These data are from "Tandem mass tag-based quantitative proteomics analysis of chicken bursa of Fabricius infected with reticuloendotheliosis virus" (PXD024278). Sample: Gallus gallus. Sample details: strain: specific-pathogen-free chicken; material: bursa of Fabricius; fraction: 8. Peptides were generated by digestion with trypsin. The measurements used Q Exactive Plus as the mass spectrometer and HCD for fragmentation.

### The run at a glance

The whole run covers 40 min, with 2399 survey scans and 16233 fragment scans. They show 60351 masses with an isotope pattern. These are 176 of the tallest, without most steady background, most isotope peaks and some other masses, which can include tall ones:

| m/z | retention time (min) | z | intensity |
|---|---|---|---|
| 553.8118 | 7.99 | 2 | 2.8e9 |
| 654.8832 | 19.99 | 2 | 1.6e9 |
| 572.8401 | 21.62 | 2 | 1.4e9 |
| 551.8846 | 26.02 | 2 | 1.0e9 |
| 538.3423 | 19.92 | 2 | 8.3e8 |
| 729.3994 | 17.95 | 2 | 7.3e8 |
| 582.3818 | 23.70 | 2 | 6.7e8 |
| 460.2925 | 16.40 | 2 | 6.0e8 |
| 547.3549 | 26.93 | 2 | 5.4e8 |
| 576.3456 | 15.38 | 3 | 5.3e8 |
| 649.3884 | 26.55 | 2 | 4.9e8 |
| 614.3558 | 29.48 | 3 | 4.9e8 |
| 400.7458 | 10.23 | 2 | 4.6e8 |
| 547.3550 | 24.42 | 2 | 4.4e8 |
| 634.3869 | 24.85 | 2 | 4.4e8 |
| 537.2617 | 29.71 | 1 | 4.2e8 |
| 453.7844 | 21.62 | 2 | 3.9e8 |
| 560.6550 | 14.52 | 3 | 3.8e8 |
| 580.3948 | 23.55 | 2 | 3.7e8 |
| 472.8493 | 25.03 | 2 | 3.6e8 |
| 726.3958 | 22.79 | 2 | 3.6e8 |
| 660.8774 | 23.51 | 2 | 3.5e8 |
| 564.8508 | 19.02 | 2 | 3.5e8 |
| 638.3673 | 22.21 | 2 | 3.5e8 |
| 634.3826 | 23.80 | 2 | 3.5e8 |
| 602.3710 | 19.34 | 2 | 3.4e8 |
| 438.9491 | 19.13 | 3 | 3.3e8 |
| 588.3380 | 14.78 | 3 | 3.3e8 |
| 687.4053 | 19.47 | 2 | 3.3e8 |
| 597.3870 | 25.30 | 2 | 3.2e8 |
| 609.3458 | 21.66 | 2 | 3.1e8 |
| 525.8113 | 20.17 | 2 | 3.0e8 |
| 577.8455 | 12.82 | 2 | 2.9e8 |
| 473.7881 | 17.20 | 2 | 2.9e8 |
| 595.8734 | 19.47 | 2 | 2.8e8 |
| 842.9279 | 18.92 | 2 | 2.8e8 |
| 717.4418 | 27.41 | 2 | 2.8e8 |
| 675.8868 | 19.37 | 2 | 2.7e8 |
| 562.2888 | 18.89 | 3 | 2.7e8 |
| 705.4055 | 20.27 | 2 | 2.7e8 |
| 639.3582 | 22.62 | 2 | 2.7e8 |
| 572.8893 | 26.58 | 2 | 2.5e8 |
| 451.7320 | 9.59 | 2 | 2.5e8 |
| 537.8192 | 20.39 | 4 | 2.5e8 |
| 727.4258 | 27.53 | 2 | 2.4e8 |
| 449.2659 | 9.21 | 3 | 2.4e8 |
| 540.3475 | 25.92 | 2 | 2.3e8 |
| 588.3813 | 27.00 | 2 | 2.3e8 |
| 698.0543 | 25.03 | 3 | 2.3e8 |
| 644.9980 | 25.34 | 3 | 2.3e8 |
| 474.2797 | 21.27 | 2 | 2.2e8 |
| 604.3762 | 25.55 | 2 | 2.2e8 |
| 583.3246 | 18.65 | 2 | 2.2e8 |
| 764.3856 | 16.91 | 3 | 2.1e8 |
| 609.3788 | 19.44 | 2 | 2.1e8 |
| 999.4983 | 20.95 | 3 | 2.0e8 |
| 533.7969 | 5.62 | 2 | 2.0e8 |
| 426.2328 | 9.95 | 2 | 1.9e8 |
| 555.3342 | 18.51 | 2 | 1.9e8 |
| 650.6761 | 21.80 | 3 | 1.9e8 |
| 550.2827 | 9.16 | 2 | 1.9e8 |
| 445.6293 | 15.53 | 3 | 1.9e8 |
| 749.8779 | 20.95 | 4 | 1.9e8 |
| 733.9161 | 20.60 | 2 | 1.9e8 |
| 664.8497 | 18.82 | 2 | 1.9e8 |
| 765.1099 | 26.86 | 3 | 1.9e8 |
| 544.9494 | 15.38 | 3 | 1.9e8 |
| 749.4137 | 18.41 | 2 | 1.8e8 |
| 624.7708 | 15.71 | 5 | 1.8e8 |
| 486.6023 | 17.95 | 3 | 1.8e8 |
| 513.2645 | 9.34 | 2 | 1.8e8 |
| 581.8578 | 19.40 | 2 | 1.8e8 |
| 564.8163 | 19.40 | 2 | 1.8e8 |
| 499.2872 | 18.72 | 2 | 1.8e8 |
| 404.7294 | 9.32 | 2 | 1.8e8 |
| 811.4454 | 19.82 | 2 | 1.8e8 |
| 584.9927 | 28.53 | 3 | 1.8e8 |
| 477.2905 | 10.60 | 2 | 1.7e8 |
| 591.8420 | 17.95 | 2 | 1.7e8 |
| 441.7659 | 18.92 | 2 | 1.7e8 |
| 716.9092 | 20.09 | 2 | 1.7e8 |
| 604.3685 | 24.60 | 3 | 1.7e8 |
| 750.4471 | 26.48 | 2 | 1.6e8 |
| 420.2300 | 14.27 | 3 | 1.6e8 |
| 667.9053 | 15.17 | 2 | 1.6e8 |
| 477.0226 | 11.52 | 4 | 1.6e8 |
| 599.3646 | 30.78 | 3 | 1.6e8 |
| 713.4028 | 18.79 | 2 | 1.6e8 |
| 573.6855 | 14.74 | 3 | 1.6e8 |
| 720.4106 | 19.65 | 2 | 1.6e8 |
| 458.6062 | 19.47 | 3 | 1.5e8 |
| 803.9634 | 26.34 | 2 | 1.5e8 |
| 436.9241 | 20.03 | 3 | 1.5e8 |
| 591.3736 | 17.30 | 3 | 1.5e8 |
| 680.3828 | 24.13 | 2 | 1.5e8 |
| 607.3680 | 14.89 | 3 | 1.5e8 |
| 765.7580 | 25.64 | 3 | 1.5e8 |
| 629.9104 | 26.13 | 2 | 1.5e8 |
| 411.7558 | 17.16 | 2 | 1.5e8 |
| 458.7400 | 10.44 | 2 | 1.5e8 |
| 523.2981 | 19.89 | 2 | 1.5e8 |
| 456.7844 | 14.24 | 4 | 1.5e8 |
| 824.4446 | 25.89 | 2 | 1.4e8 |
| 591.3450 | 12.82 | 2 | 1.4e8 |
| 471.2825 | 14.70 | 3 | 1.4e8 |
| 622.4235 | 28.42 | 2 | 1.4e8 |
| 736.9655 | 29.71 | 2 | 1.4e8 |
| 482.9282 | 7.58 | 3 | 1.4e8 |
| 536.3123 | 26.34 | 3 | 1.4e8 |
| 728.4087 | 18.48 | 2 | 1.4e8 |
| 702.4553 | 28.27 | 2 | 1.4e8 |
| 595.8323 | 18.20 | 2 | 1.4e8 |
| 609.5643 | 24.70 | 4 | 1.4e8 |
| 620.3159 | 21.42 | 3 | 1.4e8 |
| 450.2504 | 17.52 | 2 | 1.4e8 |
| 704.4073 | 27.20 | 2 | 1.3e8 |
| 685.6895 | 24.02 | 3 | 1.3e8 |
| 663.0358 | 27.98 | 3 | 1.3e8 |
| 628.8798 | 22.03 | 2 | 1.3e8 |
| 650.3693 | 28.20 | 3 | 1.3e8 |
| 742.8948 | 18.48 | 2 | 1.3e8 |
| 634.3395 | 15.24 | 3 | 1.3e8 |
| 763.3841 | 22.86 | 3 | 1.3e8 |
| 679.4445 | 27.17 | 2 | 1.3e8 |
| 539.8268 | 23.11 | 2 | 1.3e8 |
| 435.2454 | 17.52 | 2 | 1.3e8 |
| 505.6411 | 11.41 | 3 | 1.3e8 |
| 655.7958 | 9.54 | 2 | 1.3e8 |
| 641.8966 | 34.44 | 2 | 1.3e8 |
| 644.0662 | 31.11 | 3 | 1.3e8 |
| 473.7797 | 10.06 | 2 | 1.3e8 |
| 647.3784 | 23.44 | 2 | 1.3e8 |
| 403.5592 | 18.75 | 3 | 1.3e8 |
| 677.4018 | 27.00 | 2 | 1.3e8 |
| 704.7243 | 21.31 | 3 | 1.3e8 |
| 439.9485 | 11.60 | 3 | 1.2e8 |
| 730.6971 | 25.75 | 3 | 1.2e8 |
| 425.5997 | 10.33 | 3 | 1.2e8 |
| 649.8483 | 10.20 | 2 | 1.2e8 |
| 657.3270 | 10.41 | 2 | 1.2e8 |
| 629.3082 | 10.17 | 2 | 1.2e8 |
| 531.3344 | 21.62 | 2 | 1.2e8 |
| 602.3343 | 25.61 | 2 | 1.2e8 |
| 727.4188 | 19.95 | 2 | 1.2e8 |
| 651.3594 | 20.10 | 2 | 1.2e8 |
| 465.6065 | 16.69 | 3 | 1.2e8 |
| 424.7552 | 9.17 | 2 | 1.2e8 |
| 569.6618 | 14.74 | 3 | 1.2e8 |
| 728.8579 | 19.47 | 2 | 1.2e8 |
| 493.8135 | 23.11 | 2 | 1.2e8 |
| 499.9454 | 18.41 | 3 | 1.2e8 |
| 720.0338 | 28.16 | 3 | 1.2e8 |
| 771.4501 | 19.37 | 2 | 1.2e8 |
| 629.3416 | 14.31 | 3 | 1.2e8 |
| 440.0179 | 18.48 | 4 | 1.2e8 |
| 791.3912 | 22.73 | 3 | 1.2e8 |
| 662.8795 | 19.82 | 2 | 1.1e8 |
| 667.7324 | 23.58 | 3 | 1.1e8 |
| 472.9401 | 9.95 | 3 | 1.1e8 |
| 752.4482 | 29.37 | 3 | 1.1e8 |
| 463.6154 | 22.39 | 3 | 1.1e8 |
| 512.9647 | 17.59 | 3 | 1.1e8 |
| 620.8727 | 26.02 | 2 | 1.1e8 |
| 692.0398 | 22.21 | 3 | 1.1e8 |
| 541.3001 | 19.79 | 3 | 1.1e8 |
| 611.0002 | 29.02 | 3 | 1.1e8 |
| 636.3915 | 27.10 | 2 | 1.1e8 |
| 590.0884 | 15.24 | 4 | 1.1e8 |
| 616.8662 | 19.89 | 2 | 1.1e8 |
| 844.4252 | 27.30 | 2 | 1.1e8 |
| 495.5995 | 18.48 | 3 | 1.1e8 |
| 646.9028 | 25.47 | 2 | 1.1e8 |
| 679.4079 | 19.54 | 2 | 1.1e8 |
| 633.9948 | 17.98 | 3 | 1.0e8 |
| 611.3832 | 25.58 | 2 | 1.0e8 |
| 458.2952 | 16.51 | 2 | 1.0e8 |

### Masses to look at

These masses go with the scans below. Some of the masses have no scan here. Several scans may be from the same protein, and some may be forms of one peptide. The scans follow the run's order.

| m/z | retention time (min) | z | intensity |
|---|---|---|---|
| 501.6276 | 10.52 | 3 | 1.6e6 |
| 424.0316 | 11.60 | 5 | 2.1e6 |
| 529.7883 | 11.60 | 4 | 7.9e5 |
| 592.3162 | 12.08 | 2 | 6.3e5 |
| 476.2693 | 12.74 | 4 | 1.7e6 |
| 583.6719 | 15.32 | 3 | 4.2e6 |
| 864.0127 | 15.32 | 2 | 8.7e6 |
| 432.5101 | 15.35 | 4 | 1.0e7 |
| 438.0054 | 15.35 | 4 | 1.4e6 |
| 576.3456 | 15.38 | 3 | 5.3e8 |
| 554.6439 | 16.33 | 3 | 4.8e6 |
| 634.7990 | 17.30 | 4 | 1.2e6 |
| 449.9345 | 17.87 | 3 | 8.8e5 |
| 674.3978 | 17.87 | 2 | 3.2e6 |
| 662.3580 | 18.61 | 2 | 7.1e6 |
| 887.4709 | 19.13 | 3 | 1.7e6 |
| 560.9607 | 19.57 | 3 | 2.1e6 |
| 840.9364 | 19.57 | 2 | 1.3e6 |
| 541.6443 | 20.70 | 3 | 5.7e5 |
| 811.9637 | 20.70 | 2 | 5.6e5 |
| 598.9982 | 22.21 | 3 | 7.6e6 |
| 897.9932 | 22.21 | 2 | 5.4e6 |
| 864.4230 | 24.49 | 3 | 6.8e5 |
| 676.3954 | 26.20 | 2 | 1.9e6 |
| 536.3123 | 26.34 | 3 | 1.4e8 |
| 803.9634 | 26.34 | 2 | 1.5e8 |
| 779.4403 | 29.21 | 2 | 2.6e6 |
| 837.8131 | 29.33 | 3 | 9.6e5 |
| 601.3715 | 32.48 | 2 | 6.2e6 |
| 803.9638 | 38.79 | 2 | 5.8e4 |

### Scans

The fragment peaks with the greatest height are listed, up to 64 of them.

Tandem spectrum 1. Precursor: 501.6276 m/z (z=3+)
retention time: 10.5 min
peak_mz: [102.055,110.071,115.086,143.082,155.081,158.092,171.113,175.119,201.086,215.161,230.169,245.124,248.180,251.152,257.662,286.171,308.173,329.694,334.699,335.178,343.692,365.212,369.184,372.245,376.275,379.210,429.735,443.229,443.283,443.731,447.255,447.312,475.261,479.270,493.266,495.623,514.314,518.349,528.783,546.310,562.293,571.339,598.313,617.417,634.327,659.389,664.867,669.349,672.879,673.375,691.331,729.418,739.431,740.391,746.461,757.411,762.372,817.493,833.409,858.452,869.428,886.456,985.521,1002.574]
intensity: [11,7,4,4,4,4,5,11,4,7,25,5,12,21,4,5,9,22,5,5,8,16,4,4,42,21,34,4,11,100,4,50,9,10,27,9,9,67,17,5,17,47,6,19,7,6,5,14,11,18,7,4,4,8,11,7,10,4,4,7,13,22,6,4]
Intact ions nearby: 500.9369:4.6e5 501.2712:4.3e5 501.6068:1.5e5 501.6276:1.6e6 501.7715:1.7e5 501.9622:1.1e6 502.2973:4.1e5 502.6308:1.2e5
Best match: [TMT6plex]-RDNAAEVAAK[TMT6plex], probability 99%
Ions assigned: 443.73 (b6^2); 518.35 (y3); 447.31 (y2); 376.28 (y1); 493.27 (b7^2); 230.17 (cleaved tag); 886.46 (b6); 251.15 (b2^2); 379.21 (b5^2); 617.42 (y4); 528.78 (b8^2); 669.35 (b4-NH3); 869.43 (b6-NH3); 746.46 (y5); 102.06 (imm E); 495.62 (p-H2O^3); 308.17 (b3^2); 343.69 (b4^2); 740.39 (b5-NH3); 757.41 (b5); 985.52 (b7); 598.31 (b3-NH3); 335.18 (b4-NH3^2); 171.11 (int(VA)); 201.09 (int(AE)); 115.09 (int(AA-CO)); 143.08 (int(AA)); 729.42 (a5); 817.49 (y6); 1002.57 (y8)
Apparently also in the isolation window: [TMT6plex]-AAAAGPAAESGGVSR [z=3] - 175.12 (y1); 372.25 (b2); 443.28 (b3); 475.26 (y5); 514.31 (b4); 562.29 (y6); 571.34 (b5); 691.33 (y7); 739.43 (b7); 762.37 (y8); 833.41 (y9)

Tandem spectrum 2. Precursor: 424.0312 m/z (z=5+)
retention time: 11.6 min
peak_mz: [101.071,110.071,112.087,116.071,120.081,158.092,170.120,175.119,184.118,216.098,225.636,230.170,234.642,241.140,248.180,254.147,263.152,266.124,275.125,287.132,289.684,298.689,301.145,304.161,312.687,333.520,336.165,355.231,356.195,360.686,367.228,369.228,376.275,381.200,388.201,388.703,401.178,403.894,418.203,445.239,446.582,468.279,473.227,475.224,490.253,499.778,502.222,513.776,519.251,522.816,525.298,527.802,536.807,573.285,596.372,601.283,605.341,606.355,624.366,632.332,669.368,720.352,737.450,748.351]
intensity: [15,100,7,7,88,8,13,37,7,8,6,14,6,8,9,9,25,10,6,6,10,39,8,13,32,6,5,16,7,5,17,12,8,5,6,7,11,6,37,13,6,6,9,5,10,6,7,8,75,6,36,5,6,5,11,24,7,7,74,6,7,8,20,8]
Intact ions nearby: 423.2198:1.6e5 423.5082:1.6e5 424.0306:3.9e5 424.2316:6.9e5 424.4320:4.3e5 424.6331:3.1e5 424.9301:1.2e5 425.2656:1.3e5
Best match: [TMT6plex]-HTGVIPTHHQFITNER, probability 99%
Ions assigned: 110.07 (imm H); 120.08 (imm F); 519.25 (y4); 624.37 (b4); 418.20 (y3); 175.12 (y1); 525.30 (b3); 312.69 (b4^2); 263.15 (b3^2); 601.28 (int(PTHHQ)); 737.45 (b5); 367.23 (b1); 101.07 (imm Q); 230.17 (cleaved tag); 304.16 (y2); 369.23 (b5^2); 401.18 (y3-NH3); 596.37 (a4); 266.12 (int(HQ)); 473.23 (int(PTHH)); 254.15 (b3-H2O^2); 748.35 (int(PTHHQF)); 158.09 (y1-NH3); 216.10 (int(TN)); 605.34 (b9^2); 184.12 (b1^2); 112.09 (imm R-NH3); 669.37 (b10^2); 502.22 (y4-NH3); 606.36 (b4-H2O); 275.13 (int(HH)); 225.64 (b2-H2O^2); 287.13 (y2-NH3); 403.89 (b9^3); 446.58 (b10^3); 632.33 (y5); 536.81 (b8^2); 234.64 (b2^2); 468.28 (b2); 527.80 (b8-H2O^2); 336.17 (int(PTH)); 381.20 (y6-H2O^2)

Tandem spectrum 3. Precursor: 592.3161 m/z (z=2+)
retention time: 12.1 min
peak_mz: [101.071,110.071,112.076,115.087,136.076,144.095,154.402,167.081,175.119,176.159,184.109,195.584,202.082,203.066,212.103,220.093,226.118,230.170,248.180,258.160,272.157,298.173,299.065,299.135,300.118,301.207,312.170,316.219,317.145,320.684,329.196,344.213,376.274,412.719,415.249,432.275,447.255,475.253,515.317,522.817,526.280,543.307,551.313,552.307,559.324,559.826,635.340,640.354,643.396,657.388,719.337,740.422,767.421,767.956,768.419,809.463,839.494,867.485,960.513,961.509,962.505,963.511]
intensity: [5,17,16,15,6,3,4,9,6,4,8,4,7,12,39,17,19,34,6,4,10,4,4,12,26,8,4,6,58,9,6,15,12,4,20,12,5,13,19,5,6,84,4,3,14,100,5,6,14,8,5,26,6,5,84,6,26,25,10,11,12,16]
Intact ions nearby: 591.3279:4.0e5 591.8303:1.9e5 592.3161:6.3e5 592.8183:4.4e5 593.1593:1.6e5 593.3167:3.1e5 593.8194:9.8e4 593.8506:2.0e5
Best match: [TMT6plex]-ANQPQVPNS, probability 99%
Ions assigned: 768.42 (b5); 543.31 (b3); 317.15 (y3); 230.17 (cleaved tag); 839.49 (a6); 740.42 (a5); 300.12 (y3-NH3); 867.49 (b6); 415.25 (b2); 515.32 (a3); 220.09 (y2); 203.07 (y2-NH3); 299.14 (y3-H2O); 301.21 (b1); 202.08 (y2-H2O); 640.35 (b4); 526.28 (b3-NH3); 101.07 (imm Q)

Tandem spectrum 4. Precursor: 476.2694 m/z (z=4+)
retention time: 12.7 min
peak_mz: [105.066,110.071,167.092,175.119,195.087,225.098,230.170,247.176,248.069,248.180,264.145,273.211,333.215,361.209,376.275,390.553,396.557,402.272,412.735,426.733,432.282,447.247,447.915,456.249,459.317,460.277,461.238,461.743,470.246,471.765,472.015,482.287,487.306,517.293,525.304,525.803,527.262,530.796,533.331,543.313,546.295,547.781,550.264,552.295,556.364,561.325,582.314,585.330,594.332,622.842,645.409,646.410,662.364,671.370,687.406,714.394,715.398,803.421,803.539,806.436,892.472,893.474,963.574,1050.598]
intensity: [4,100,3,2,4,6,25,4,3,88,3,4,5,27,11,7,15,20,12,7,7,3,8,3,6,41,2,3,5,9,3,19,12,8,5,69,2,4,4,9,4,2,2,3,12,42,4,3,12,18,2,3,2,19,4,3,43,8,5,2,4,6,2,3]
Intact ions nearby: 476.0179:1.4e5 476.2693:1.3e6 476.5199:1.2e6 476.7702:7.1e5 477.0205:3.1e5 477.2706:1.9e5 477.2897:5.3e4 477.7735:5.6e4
Best match: unknown

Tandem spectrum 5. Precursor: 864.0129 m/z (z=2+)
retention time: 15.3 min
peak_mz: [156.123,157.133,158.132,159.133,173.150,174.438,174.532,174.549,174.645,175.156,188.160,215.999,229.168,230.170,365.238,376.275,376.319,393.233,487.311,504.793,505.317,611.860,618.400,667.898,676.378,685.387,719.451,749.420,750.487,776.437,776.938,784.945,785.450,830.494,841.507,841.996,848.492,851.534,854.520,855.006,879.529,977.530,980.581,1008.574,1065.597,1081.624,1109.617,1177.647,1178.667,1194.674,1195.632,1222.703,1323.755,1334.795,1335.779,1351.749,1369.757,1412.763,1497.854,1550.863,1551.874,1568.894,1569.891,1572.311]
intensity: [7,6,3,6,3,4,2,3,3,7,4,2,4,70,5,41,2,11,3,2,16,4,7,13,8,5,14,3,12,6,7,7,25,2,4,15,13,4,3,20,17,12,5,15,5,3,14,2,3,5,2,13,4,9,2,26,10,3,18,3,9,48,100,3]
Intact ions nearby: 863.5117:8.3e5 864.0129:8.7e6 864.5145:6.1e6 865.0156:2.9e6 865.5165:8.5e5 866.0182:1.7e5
Best match: [TMT6plex]-YK[TMT6plex]EETIEK[TMT6plex], probability 99%
Ions assigned: 230.17 (cleaved tag); 376.28 (y1); 1351.75 (b7); 855.01 (p-H2O^2); 879.53 (b3); 505.32 (y2); 1008.57 (b4); 1109.62 (b5); 719.45 (y4); 1222.70 (b6); 848.49 (y5); 667.90 (y7^2); 750.49 (b2); 977.53 (y6); 393.23 (b1); 1334.80 (y7); 676.38 (b7^2); 618.40 (y3); 365.24 (a1); 980.58 (a4); 1323.76 (a7); 851.53 (a3); 611.86 (b6^2); 487.31 (y2-H2O); 1081.62 (a5); 504.79 (b4^2)

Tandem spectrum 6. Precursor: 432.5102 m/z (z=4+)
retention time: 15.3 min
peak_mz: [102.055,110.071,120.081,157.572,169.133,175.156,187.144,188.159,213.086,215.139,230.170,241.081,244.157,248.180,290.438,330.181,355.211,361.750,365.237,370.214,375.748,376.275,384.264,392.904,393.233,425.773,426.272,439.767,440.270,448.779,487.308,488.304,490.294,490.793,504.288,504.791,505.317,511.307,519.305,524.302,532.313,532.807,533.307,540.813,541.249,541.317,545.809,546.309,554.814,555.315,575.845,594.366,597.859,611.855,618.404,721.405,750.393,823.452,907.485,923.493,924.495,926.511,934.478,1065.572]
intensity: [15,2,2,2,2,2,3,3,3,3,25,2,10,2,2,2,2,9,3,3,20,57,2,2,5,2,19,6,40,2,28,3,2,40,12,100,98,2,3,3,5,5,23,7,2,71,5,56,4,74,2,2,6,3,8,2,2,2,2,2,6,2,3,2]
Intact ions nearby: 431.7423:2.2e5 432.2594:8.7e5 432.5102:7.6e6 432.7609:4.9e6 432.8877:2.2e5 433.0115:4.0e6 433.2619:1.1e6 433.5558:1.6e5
The same neutral mass as scan 5, at another charge and at about the same time. The peaks in common include that scan's b1, b4^2, b6^2, y1, y2 and y3.
Best match: [TMT6plex]-YK[TMT6plex]EETIEK[TMT6plex], probability 99%
Ions assigned: 504.79 (b4^2); 505.32 (y2); 555.32 (b5^2); 376.28 (y1); 546.31 (b5-H2O^2); 440.27 (b3^2); 487.31 (y2-H2O); 230.17 (cleaved tag); 375.75 (b2^2); 102.06 (imm E); 244.16 (y2-H2O^2); 618.40 (y3); 393.23 (b1); 611.86 (b6^2); 365.24 (a1); 215.14 (int(TI)); 187.14 (int(TI-CO))

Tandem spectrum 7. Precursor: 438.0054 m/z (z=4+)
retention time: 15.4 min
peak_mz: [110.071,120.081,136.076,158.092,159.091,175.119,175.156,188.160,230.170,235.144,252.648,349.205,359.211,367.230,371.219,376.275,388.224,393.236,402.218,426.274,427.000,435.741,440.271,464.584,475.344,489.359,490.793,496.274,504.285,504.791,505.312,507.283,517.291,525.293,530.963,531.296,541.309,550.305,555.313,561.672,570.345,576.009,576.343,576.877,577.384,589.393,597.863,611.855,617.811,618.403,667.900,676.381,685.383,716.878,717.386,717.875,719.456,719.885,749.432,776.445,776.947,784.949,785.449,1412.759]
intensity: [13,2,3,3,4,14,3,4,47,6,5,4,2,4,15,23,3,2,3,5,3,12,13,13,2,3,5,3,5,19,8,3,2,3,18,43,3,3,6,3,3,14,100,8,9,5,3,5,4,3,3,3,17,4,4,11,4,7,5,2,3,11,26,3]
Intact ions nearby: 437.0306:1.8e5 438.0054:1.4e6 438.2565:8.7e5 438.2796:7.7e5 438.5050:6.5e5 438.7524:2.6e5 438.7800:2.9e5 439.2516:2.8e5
Against scan 6, this peptide measures about 21.98 Da heavier. Shared peaks include that scan's b1, b3^2, b4^2, b5^2, b6^2 and y1.
Best match: [TMT6plex]-YK[TMT6plex]EETIEK[TMT6plex] plus a sodium ion in place of a proton (+21.982 Da), site not determined, probability 90%
Ions assigned: 230.17 (cleaved tag); 376.28 (y1); 504.79 (b4^2); 371.22 (y4^2); 440.27 (b3^2); 435.74 (y5^2); 555.31 (b5^2); 611.86 (b6^2); 136.08 (imm Y); 496.27 (b4-NH3^2); 393.24 (b1)

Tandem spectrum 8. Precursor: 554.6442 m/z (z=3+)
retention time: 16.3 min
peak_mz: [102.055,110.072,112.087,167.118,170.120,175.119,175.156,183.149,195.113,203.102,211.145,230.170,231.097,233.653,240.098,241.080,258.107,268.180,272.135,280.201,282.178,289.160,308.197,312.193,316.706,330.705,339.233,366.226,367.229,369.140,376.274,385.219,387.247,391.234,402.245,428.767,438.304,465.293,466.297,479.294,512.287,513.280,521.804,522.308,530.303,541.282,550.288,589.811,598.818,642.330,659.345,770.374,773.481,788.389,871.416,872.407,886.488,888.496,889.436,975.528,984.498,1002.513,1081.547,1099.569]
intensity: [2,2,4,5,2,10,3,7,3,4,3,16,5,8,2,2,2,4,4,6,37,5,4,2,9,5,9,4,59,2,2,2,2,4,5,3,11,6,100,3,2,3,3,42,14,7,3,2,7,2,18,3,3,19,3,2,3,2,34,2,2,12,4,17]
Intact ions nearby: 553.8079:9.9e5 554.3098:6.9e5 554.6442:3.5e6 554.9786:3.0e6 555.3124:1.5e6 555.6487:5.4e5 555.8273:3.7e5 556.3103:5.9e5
Best match: [TMT6plex]-HVPPLTEEQLNR, probability 99%
Ions assigned: 466.30 (b2); 367.23 (b1); 282.18 (b3^2); 889.44 (y7); 788.39 (y6); 659.35 (y5); 1099.57 (y9); 230.17 (cleaved tag); 530.30 (y4); 1002.51 (y8); 438.30 (a2); 175.12 (y1); 339.23 (a1); 233.65 (b2^2); 598.82 (y10^2); 183.15 (int(PL-CO)); 541.28 (y9-H2O^2); 402.25 (y3); 330.71 (b4^2); 231.10 (int(TE)); 167.12 (int(PP-CO)); 289.16 (y2); 308.20 (int(PPL)); 112.09 (imm R-NH3); 203.10 (int(TE-CO)); 272.14 (y2-NH3); 195.11 (int(PP)); 770.37 (y6-H2O); 428.77 (b6-H2O^2); 550.29 (y9^2); 773.48 (b5); 513.28 (y4-NH3); 211.15 (int(PL)); 102.06 (imm E); 872.41 (y7-NH3); 589.81 (y10-H2O^2); 312.19 (int(PLT)); 240.10 (int(EQ-H2O)); 385.22 (y3-NH3); 387.25 (b5^2); 258.11 (int(EQ)); 110.07 (imm H)

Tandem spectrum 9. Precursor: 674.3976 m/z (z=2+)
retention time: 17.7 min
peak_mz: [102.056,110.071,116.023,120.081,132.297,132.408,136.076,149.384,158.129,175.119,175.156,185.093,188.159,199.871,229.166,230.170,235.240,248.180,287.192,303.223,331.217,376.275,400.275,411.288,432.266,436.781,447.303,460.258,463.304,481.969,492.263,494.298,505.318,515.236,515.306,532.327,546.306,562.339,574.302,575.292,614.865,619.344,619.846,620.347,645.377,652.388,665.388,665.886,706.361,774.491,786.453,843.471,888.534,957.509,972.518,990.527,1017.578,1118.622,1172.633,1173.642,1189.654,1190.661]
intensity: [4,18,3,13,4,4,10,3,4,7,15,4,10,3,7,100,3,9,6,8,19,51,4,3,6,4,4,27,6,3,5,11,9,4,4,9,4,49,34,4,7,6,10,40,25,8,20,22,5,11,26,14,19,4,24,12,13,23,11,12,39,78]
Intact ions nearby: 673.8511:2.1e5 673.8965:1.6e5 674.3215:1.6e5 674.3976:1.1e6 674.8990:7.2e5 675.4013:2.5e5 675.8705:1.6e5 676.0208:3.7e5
Best match: [TMT6plex]-TQ[Deamidated]NVLGEK[TMT6plex], probability 98%
Ions assigned: 230.17 (cleaved tag); 376.28 (y1); 562.34 (y3); 574.30 (b3); 460.26 (b2); 786.45 (b5); 972.52 (b7); 665.89 (p-NH3^2); 665.39 (p-H2O^2); 331.22 (b1); 888.53 (y6); 843.47 (b6); 1017.58 (y7); 774.49 (y5); 505.32 (y2); 303.22 (a1); 432.27 (a2); 546.31 (a3); 102.06 (imm E)

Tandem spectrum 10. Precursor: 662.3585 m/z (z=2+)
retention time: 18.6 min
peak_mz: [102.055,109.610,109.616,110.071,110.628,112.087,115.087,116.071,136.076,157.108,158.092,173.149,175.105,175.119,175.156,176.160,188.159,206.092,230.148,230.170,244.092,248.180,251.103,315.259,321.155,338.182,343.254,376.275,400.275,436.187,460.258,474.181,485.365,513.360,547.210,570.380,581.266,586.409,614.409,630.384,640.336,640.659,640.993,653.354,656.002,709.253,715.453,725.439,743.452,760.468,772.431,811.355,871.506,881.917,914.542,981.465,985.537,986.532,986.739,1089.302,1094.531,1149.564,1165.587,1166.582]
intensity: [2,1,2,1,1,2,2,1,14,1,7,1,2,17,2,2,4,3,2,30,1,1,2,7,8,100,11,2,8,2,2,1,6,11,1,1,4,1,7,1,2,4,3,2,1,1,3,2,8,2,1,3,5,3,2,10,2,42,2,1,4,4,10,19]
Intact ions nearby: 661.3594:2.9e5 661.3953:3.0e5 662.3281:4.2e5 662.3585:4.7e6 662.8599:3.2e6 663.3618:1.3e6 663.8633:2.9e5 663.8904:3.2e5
Best match: [TMT6plex]-LGITEQDYR, probability 99%
Ions assigned: 338.18 (y2); 986.53 (b7); 230.17 (cleaved tag); 175.12 (y1); 136.08 (imm Y); 343.25 (b1); 513.36 (b3); 981.47 (y8); 743.45 (b5); 321.16 (y2-NH3); 400.28 (b2); 614.41 (b4); 158.09 (y1-NH3); 315.26 (a1); 485.37 (a3); 871.51 (b6); 581.27 (y4); 811.36 (y6); 715.45 (a5); 112.09 (imm R-NH3); 725.44 (b5-H2O); 653.35 (p-H2O^2); 436.19 (y3-NH3); 102.06 (imm E); 244.09 (int(QD)); 586.41 (a4); 157.11 (y1-H2O); 474.18 (int(TEQD))

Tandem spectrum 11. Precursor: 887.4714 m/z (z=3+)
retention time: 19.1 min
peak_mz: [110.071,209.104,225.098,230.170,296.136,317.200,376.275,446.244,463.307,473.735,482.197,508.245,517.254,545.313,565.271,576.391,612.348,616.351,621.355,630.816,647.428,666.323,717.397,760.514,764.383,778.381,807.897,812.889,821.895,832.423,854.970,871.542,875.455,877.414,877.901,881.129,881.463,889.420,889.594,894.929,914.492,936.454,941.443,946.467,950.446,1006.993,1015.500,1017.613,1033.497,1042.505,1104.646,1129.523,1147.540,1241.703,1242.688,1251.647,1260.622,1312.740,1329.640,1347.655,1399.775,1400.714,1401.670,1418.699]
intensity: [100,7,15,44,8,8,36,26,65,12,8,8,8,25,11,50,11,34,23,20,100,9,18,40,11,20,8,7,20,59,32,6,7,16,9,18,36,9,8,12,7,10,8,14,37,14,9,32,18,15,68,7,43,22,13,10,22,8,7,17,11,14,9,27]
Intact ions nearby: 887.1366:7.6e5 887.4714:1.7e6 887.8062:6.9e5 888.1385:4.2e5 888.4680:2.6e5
Best match: [TMT6plex]-SEVATDGGSNISAHSEQIALSK[TMT6plex] picked at isotope +1, probability 99%
Ions assigned: 647.43 (y4); 110.07 (imm H); 1104.65 (y8); 463.31 (y2); 832.42 (b6); 576.39 (y3); 230.17 (cleaved tag); 1147.54 (b10); 760.51 (y5); 950.45 (b17^2); 881.46 (p-NH3^3); 376.28 (y1); 616.35 (b4); 1017.61 (y7); 1418.70 (b13); 446.24 (b2); 545.31 (b3); 621.36 (y9^2); 1241.70 (y9); 1260.62 (b11); 778.38 (b14^2); 821.90 (b15^2); 717.40 (b5); 881.13 (p-H2O^3); 1033.50 (b9); 1347.66 (b12); 877.41 (b16-H2O^2); 225.10 (int(HS)); 1042.51 (b19^2); 1006.99 (b18^2); 946.47 (b8); 1399.78 (y11); 612.35 (y9-H2O^2); 877.90 (b16-NH3^2); 1401.67 (b13-NH3); 296.14 (int(SAH)); 317.20 (b1); 482.20 (int(HSEQ)); 941.44 (b17-H2O^2); 1312.74 (y10); 1329.64 (b12-H2O); 812.89 (b15-H2O^2); 1129.52 (b10-H2O); 209.10 (int(AH)); 914.49 (y16^2); 871.54 (y6-NH3)

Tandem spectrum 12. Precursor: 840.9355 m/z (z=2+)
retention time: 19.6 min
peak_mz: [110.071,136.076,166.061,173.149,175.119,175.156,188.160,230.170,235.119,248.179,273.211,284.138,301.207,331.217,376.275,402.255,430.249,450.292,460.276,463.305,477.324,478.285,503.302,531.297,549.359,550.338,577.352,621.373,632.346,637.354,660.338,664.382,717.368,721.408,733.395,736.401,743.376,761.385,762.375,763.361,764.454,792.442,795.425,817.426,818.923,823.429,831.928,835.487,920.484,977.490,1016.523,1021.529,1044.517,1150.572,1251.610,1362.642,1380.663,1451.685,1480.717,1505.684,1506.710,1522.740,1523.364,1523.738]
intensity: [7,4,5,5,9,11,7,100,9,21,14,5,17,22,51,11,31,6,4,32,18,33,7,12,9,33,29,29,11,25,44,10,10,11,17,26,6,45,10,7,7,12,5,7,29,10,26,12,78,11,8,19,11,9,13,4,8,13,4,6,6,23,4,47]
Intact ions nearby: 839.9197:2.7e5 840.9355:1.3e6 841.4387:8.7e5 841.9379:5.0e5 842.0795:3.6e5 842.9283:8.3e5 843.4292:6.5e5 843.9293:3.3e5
Best match: [TMT6plex]-AETETPWC[Carbamidomethyl]TK[TMT6plex], probability 99%
Ions assigned: 230.17 (cleaved tag); 920.48 (y5); 376.28 (y1); 761.39 (b5); 660.34 (b4); 430.25 (b2); 831.93 (p-H2O^2); 637.35 (y3); 1021.53 (y6); 477.32 (y2); 301.21 (b1); 733.40 (a5); 273.21 (a1); 1251.61 (y8); 531.30 (b3); 402.26 (a2); 1044.52 (b7); 632.35 (a4); 823.43 (y4); 1150.57 (y7); 1016.52 (a7); 1380.66 (y9); 503.30 (a3); 743.38 (b5-H2O); 284.14 (int(PW)); 1362.64 (y9-H2O)

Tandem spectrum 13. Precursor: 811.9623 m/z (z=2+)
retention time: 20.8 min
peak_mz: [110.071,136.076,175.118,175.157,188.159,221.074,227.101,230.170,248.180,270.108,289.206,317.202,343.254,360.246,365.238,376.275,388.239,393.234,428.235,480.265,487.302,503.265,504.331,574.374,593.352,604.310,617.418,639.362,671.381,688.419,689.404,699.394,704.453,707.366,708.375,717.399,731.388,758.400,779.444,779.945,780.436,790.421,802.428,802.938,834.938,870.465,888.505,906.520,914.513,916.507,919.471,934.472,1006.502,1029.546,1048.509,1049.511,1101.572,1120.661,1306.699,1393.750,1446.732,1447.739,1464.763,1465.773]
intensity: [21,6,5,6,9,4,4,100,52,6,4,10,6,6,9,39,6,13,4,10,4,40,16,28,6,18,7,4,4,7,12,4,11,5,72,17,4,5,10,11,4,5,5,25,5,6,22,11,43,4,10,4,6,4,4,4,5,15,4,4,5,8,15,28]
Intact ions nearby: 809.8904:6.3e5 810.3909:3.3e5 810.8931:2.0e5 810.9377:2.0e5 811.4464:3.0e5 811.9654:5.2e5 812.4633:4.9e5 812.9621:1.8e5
Best match: [TMT6plex]-SADTLW[Oxidation]SIQK[TMT6plex], probability 90%
Ions assigned: 230.17 (cleaved tag); 503.27 (b3); 376.28 (y1); 888.51 (y5-H2O); 604.31 (b4); 717.40 (b5); 504.33 (y2); 1120.66 (y7); 689.40 (a5); 906.52 (y5); 704.45 (y4); 919.47 (b6); 317.20 (b1); 617.42 (y3); 1006.50 (b7); 388.24 (b2); 360.25 (a2); 1101.57 (b8-H2O); 289.21 (a1); 487.30 (y2-NH3); 699.39 (b5-H2O)

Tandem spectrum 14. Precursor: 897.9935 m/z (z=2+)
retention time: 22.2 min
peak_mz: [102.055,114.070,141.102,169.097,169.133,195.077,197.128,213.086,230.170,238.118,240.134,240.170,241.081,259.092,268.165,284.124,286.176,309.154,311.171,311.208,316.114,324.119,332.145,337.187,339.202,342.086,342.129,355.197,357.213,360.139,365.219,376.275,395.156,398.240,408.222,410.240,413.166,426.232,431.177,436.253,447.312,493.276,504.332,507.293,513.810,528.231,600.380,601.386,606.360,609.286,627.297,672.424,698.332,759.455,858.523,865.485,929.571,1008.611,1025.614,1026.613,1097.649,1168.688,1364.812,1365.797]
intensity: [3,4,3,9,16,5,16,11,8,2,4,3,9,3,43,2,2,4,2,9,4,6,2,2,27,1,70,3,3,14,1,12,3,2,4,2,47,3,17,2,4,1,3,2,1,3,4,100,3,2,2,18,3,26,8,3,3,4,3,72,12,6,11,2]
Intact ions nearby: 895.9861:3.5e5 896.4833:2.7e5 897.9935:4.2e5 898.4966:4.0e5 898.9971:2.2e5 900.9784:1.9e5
Best match: [Acetyl]-SETAPVAAPAVSAPGAK[TMT6plex], probability 99%
Ions assigned: 601.39 (y4); 1026.61 (y9); 342.13 (b3-H2O); 413.17 (b4-H2O); 268.17 (int(APV)); 339.20 (int(APVA)); 759.46 (y6); 672.42 (y5); 431.18 (b4); 197.13 (int(PV)); 169.13 (int(PV-CO)); 360.14 (b3); 376.28 (y1); 1097.65 (y10); 1364.81 (y13); 241.08 (b2-H2O); 169.10 (int(AP)); 858.52 (y7); 230.17 (cleaved tag); 1168.69 (y11); 240.13 (int(AAP)); 1008.61 (y9-H2O); 447.31 (y2); 504.33 (y3); 426.23 (int(PAVSA)); 259.09 (b2); 102.06 (a1); 528.23 (b5); 355.20 (int(PAVS)); 698.33 (b7); 141.10 (int(AP-CO)); 332.15 (a3); 507.29 (int(PVAAPA)); 627.30 (b6); 311.17 (int(AAPA)); 436.25 (int(PVAAP)); 609.29 (b6-H2O); 513.81 (y9^2)

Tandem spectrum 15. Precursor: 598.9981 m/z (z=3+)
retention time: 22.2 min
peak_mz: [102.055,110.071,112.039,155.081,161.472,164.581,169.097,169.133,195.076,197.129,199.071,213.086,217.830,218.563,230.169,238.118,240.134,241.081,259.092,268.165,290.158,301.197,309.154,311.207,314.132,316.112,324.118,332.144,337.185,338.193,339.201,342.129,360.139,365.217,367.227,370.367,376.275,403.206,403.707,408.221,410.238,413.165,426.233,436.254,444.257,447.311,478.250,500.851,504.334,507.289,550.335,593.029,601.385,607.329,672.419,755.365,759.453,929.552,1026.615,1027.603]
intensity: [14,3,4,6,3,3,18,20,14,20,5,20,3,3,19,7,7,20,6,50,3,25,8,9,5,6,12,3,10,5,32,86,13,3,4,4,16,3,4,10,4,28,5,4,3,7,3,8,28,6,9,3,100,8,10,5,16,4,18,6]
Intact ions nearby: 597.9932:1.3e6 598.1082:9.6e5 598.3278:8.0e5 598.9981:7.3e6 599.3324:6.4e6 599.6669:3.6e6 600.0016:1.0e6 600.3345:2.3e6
Same neutral mass as scan 14, in a different charge state and at about the same time. The peaks in common include that scan's b3, y1, y2, y3, y4, y5, y6 and y9.
Best match: [Acetyl]-SETAPVAAPAVSAPGAK[TMT6plex], probability 99%
Ions assigned: 601.39 (y4); 342.13 (b3-H2O); 268.17 (int(APV)); 339.20 (int(APVA)); 504.33 (y3); 413.17 (b4-H2O); 301.20 (y4^2); 197.13 (int(PV)); 241.08 (b2-H2O); 169.13 (int(PV-CO)); 230.17 (cleaved tag); 169.10 (int(AP)); 1026.62 (y9); 759.45 (y6); 376.28 (y1); 102.06 (a1); 360.14 (b3); 672.42 (y5); 240.13 (int(AAP)); 447.31 (y2); 259.09 (b2); 507.29 (int(PVAAPA)); 155.08 (int(PG)); 426.23 (int(PAVSA)); 436.25 (int(PVAAP)); 929.55 (y8); 332.14 (a3)

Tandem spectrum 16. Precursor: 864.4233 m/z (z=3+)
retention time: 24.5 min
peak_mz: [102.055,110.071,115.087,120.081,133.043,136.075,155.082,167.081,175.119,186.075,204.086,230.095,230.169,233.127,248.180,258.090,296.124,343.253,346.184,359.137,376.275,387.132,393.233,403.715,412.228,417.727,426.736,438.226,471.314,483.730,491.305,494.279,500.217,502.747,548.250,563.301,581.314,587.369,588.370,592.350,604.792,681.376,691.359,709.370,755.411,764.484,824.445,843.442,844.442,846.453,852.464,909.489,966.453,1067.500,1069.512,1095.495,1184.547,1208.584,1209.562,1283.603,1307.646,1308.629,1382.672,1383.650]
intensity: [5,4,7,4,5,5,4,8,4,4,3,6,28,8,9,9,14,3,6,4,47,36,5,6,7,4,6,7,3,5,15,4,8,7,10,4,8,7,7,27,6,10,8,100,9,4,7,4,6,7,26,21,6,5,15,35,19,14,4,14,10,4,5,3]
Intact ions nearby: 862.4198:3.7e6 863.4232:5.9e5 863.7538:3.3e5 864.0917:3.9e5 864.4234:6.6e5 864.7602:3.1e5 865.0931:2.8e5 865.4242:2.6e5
Best match: [TMT6plex]-YTSQPC[Carbamidomethyl]EIVVDC[Carbamidomethyl]GPYTDK[TMT6plex] picked at isotope +1, probability 99%
Ions assigned: 709.37 (b4); 376.28 (y1); 387.13 (int(PC[Carbamidomethyl]E)); 1095.50 (b7); 230.17 (cleaved tag); 592.35 (y3); 852.46 (y5); 909.49 (y6); 1184.55 (y8); 491.31 (y2); 1069.51 (y7); 1283.60 (y9); 1208.58 (b8); 681.38 (a4); 1307.65 (b9); 258.09 (int(PC[Carbamidomethyl])); 755.41 (y4); 581.31 (b3); 691.36 (b4-H2O); 500.22 (int(PC[Carbamidomethyl]EI)); 230.10 (int(PC[Carbamidomethyl]-CO)); 966.45 (b6); 426.74 (y5^2); 1382.67 (y10); 136.08 (imm Y); 1067.50 (a7); 133.04 (imm C(cam)); 102.06 (imm E); 393.23 (b1); 494.28 (b2); 417.73 (y5-H2O^2); 155.08 (int(GP)); 563.30 (b3-H2O)

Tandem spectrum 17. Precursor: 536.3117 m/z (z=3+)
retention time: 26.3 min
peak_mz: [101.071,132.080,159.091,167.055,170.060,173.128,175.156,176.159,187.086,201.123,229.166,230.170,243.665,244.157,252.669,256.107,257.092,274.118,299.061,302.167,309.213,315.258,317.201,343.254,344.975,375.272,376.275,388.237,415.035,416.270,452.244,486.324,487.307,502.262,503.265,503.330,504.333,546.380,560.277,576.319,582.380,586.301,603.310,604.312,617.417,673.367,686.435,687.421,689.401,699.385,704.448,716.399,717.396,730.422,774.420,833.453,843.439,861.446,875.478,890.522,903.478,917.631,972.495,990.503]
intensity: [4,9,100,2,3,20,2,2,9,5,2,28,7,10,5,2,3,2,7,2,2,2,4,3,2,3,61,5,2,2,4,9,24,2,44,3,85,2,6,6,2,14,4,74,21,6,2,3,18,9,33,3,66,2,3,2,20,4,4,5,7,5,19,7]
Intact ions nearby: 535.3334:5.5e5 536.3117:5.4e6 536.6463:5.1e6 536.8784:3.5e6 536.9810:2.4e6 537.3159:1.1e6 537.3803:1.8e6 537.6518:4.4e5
Compared with scan 13, this peptide measures about 16.00 Da lighter. Shared peaks include that scan's b2, b3, b4, b5, y1, y2, y3 and y4. Shifted by that mass: that scan's b6 to 903.48, b7 to 990.50, y5 to 890.52.
Best match: [TMT6plex]-SADTLWSIQK[TMT6plex], probability 99%
Ions assigned: 159.09 (imm W); 504.33 (y2); 604.31 (b4); 717.40 (b5); 376.28 (y1); 503.27 (b3); 704.45 (y4); 230.17 (cleaved tag); 487.31 (y2-NH3); 617.42 (y3); 173.13 (int(SI-CO)); 972.50 (b7-H2O); 689.40 (a5); 586.30 (b4-H2O); 244.16 (y2-NH3^2); 699.39 (b5-H2O); 486.32 (y2-H2O); 990.50 (b7); 903.48 (b6); 576.32 (a4); 890.52 (y5); 388.24 (b2); 252.67 (y2^2); 201.12 (int(SI)); 101.07 (imm Q); 317.20 (b1); 875.48 (a6); 687.42 (y4-NH3); 686.44 (y4-H2O); 256.11 (int(WS-H2O)); 309.21 (y3^2); 274.12 (int(WS))

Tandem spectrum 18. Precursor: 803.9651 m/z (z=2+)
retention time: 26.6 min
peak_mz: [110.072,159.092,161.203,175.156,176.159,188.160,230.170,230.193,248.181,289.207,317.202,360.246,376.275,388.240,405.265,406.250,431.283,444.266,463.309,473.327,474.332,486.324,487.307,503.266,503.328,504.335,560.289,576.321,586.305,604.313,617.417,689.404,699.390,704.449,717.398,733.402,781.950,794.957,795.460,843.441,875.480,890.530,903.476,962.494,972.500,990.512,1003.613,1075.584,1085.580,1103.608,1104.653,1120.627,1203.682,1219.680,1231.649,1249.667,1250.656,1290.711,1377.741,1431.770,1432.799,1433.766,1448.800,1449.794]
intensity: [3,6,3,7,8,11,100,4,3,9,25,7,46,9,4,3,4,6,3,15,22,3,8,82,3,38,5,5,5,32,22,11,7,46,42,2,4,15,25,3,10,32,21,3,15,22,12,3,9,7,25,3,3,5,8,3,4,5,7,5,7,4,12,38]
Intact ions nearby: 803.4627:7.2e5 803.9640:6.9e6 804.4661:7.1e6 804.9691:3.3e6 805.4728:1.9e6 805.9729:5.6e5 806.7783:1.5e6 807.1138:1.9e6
Same neutral mass as scan 17, in a different charge state and at about the same time. Recurring here: scan 17's b5, b6, b7, y1, y2, y3, y4 and y5.
Best match: [TMT6plex]-SADTLWSIQK[TMT6plex], probability 99%
Ions assigned: 230.17 (cleaved tag); 503.27 (b3); 376.28 (y1); 704.45 (y4); 717.40 (b5); 504.34 (y2); 604.31 (b4); 890.53 (y5); 795.46 (p-H2O^2 M+1); 1104.65 (y7); 317.20 (b1); 617.42 (y3); 990.51 (b7); 903.48 (b6); 794.96 (p-H2O^2); 972.50 (b7-H2O); 1003.61 (y6); 689.40 (a5); 875.48 (a6); 388.24 (b2); 1085.58 (b8-H2O); 289.21 (a1); 1231.65 (b9); 487.31 (y2-NH3); 360.25 (a2); 699.39 (b5-H2O); 159.09 (imm W); 1219.68 (y8); 576.32 (a4); 586.31 (b4-H2O); 486.32 (y2-H2O)

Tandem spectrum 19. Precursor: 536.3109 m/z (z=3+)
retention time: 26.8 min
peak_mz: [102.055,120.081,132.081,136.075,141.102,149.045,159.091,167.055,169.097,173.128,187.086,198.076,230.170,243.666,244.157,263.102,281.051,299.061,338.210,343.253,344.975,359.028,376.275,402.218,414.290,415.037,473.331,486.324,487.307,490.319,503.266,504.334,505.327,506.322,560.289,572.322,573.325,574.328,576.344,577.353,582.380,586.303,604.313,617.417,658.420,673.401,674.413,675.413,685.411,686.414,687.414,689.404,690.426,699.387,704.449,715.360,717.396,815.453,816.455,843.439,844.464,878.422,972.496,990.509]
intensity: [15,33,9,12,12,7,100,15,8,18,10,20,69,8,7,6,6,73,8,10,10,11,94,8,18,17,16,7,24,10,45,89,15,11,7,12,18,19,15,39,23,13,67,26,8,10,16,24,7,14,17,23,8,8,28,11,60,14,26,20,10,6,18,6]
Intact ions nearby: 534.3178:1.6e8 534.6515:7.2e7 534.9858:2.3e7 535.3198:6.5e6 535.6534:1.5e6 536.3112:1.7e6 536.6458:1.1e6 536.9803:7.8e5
Same precursor as scan 17. Shared peaks include scan 17's b3, b4, b5, b7, y1, y2, y3 and y4.
Best match: [TMT6plex]-SADTLWSIQK[TMT6plex], probability 99%
Ions assigned: 159.09 (imm W); 376.28 (y1); 504.33 (y2); 230.17 (cleaved tag); 604.31 (b4); 717.40 (b5); 503.27 (b3); 704.45 (y4); 617.42 (y3); 487.31 (y2-NH3); 689.40 (a5); 972.50 (b7-H2O); 586.30 (b4-H2O); 699.39 (b5-H2O); 486.32 (y2-H2O); 244.16 (y2-NH3^2); 990.51 (b7)

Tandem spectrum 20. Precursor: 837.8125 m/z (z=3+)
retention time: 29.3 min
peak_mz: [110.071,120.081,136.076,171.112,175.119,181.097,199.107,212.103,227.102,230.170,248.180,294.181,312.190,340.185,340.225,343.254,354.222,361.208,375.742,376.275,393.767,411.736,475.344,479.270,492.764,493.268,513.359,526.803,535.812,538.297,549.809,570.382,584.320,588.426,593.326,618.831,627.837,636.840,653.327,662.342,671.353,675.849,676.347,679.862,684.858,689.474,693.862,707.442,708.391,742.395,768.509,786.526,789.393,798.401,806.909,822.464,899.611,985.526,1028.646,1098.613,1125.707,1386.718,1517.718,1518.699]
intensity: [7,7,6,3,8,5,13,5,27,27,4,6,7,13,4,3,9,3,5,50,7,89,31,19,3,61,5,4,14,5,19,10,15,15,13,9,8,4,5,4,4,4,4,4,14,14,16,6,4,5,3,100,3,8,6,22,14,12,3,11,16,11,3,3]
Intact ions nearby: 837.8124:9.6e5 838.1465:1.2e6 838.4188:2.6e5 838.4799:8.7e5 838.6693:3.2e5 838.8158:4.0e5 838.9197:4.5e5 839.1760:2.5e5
Best match: [TMT6plex]-LGLGHDYISSNPELPTLVK[TMT6plex], probability 99%
Ions assigned: 786.53 (y5); 411.74 (b6^2); 493.27 (b7^2); 376.28 (y1); 475.34 (y2); 230.17 (cleaved tag); 227.10 (int(PE)); 822.46 (b6); 549.81 (b8^2); 1125.71 (y8); 693.86 (b11^2); 584.32 (b9-H2O^2); 588.43 (y3); 689.47 (y4); 899.61 (y6); 684.86 (b11-H2O^2); 340.19 (int(PEL)); 593.33 (b9^2); 199.11 (int(PT)); 985.53 (b7); 1098.61 (b8); 1386.72 (b11); 570.38 (b4); 354.22 (b5^2); 798.40 (b13-NH3^2); 627.84 (b10-H2O^2); 393.77 (y5^2); 110.07 (imm H); 312.19 (int(LPT)); 707.44 (b5); 294.18 (int(LPT-H2O)); 136.08 (imm Y); 806.91 (b13^2); 181.10 (int(PT-H2O)); 513.36 (b3); 212.10 (int(NP)); 742.40 (b12^2); 636.84 (b10^2); 768.51 (y5-H2O); 1028.65 (y7); 171.11 (int(GL)); 343.25 (b1)

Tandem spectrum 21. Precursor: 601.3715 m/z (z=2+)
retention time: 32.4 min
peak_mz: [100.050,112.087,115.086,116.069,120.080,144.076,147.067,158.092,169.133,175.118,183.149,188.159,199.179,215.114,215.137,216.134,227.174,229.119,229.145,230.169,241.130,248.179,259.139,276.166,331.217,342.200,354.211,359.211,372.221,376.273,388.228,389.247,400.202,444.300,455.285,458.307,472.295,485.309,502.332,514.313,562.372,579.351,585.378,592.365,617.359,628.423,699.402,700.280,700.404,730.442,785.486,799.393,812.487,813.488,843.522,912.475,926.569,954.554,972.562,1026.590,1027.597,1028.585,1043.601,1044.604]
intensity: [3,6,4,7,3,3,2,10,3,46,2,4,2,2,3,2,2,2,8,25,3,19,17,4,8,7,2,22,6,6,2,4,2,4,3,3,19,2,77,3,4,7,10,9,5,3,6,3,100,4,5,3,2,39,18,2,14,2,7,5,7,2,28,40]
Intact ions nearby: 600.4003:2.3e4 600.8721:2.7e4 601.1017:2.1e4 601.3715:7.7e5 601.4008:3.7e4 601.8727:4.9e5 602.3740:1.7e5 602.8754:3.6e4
Best match: [TMT6plex]-ELLDLLTR, probability 99%
Ions assigned: 700.40 (b4); 502.33 (y4); 175.12 (y1); 813.49 (b5); 230.17 (cleaved tag); 359.21 (b1); 472.30 (b2); 843.52 (y7); 259.14 (y2-NH3); 926.57 (b6); 158.09 (y1-NH3); 585.38 (b3); 592.37 (p-H2O^2); 331.22 (a1); 342.20 (int(LLD)); 372.22 (y3-NH3); 112.09 (imm R-NH3); 617.36 (y5); 276.17 (y2); 730.44 (y6); 444.30 (a2); 389.25 (y3); 215.14 (int(LT)); 455.29 (int(LLDL)); 227.17 (int(LL)); 199.18 (int(LL-CO)); 229.12 (int(LD)); 485.31 (y4-NH3)

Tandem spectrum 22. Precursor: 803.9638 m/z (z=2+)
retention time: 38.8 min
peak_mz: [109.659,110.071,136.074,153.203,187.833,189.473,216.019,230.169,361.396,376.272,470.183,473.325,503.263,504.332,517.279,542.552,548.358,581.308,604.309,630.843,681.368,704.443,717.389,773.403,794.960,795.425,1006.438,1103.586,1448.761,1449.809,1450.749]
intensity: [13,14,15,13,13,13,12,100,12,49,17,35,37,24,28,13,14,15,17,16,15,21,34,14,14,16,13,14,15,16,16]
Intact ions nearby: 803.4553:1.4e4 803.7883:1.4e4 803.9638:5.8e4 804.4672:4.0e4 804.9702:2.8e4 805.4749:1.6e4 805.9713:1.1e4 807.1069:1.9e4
The same neutral mass as scan 17, at another charge, but 13 min later. The peaks in common include that scan's b3, b4, b5, y1, y2 and y4.
Best match: [TMT6plex]-SADTLWSIQK[TMT6plex], probability 99%
Ions assigned: 230.17 (cleaved tag); 376.27 (y1); 503.26 (b3); 717.39 (b5); 504.33 (y2); 704.44 (y4); 604.31 (b4); 794.96 (p-H2O^2); 1103.59 (b8)

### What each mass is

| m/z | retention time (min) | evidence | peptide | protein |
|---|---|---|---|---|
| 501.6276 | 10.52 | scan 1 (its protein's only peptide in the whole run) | [TMT6plex]-RDNAAEVAAK[TMT6plex] | Protein root UVB sensitive/RUS domain-containing protein (A0A8V0WZM5) (rests on one peptide) |
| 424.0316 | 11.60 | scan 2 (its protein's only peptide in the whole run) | [TMT6plex]-HTGVIPTHHQFITNER | SORBS1 (rests on one peptide) |
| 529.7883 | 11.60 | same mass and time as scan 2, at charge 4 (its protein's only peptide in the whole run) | [TMT6plex]-HTGVIPTHHQFITNER | SORBS1 (rests on one peptide) |
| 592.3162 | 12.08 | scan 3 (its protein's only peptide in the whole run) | [TMT6plex]-ANQPQVPNS | DICER1 (rests on one peptide) |
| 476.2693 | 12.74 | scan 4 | unassigned | - |
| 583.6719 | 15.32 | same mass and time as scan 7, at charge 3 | [TMT6plex]-YK[TMT6plex]EETIEK[TMT6plex] + a sodium ion in place of a proton (+21.982 Da) (site open) | RPL26 |
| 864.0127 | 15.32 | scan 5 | [TMT6plex]-YK[TMT6plex]EETIEK[TMT6plex] | RPL26 |
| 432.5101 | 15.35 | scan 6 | [TMT6plex]-YK[TMT6plex]EETIEK[TMT6plex] | RPL26 |
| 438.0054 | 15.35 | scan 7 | [TMT6plex]-YK[TMT6plex]EETIEK[TMT6plex] + a sodium ion in place of a proton (+21.982 Da) (site open) | RPL26 |
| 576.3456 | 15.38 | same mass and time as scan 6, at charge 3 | [TMT6plex]-YK[TMT6plex]EETIEK[TMT6plex] | RPL26 |
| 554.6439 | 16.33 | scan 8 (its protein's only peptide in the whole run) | [TMT6plex]-HVPPLTEEQLNR | CTDSPL2 (rests on one peptide) |
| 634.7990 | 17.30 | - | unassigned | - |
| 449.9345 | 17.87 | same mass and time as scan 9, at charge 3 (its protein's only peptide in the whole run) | [TMT6plex]-TQ[Deamidated]NVLGEK[TMT6plex] | DNA-(apurinic or apyrimidinic site) lyase (Q5ZJC1) (rests on one peptide) |
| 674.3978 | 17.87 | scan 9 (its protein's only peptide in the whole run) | [TMT6plex]-TQ[Deamidated]NVLGEK[TMT6plex] | DNA-(apurinic or apyrimidinic site) lyase (Q5ZJC1) (rests on one peptide) |
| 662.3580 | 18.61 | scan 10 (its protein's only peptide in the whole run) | [TMT6plex]-LGITEQDYR | ACSF2 (rests on one peptide) |
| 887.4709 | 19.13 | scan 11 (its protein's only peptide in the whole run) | [TMT6plex]-SEVATDGGSNISAHSEQIALSK[TMT6plex] picked at isotope +1 | OSBPL11 (rests on one peptide) |
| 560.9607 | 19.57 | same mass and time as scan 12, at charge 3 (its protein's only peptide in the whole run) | [TMT6plex]-AETETPWC[Carbamidomethyl]TK[TMT6plex] | OSBPL11 (rests on one peptide) |
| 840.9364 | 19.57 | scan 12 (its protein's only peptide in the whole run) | [TMT6plex]-AETETPWC[Carbamidomethyl]TK[TMT6plex] | OSBPL11 (rests on one peptide) |
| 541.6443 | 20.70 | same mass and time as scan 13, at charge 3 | [TMT6plex]-SADTLW[Oxidation]SIQK[TMT6plex] | LDHB |
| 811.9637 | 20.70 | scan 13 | [TMT6plex]-SADTLW[Oxidation]SIQK[TMT6plex] | LDHB |
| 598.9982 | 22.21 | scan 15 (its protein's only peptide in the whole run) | [Acetyl]-SETAPVAAPAVSAPGAK[TMT6plex] | Histone H1 (P09987) (rests on one peptide) |
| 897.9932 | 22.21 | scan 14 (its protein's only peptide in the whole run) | [Acetyl]-SETAPVAAPAVSAPGAK[TMT6plex] | Histone H1 (P09987) (rests on one peptide) |
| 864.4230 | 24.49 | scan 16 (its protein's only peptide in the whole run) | [TMT6plex]-YTSQPC[Carbamidomethyl]EIVVDC[Carbamidomethyl]GPYTDK[TMT6plex] picked at isotope +1 | DICER1 (rests on one peptide) |
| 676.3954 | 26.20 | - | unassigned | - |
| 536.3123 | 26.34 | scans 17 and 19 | [TMT6plex]-SADTLWSIQK[TMT6plex] | LDHB |
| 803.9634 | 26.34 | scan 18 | [TMT6plex]-SADTLWSIQK[TMT6plex] | LDHB |
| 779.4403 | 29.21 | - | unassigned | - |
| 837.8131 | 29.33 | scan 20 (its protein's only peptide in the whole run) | [TMT6plex]-LGLGHDYISSNPELPTLVK[TMT6plex] | ABHD12B (rests on one peptide) |
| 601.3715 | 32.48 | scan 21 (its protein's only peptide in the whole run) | [TMT6plex]-ELLDLLTR | DMA (rests on one peptide) |
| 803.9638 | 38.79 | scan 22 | [TMT6plex]-SADTLWSIQK[TMT6plex] | LDHB |

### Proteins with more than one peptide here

- Scans 3 and 16: 2 peptides of Endoribonuclease Dicer (DICER1, Q25BN1). These scans cover residues 246-263 and 1913-1921 of its 1921 residues.
- Scans 11 and 12: 2 peptides of Oxysterol-binding protein (OSBPL11, A0A8V0ZEV4). These scans cover residues 451-472 and 695-704 of its 734 residues.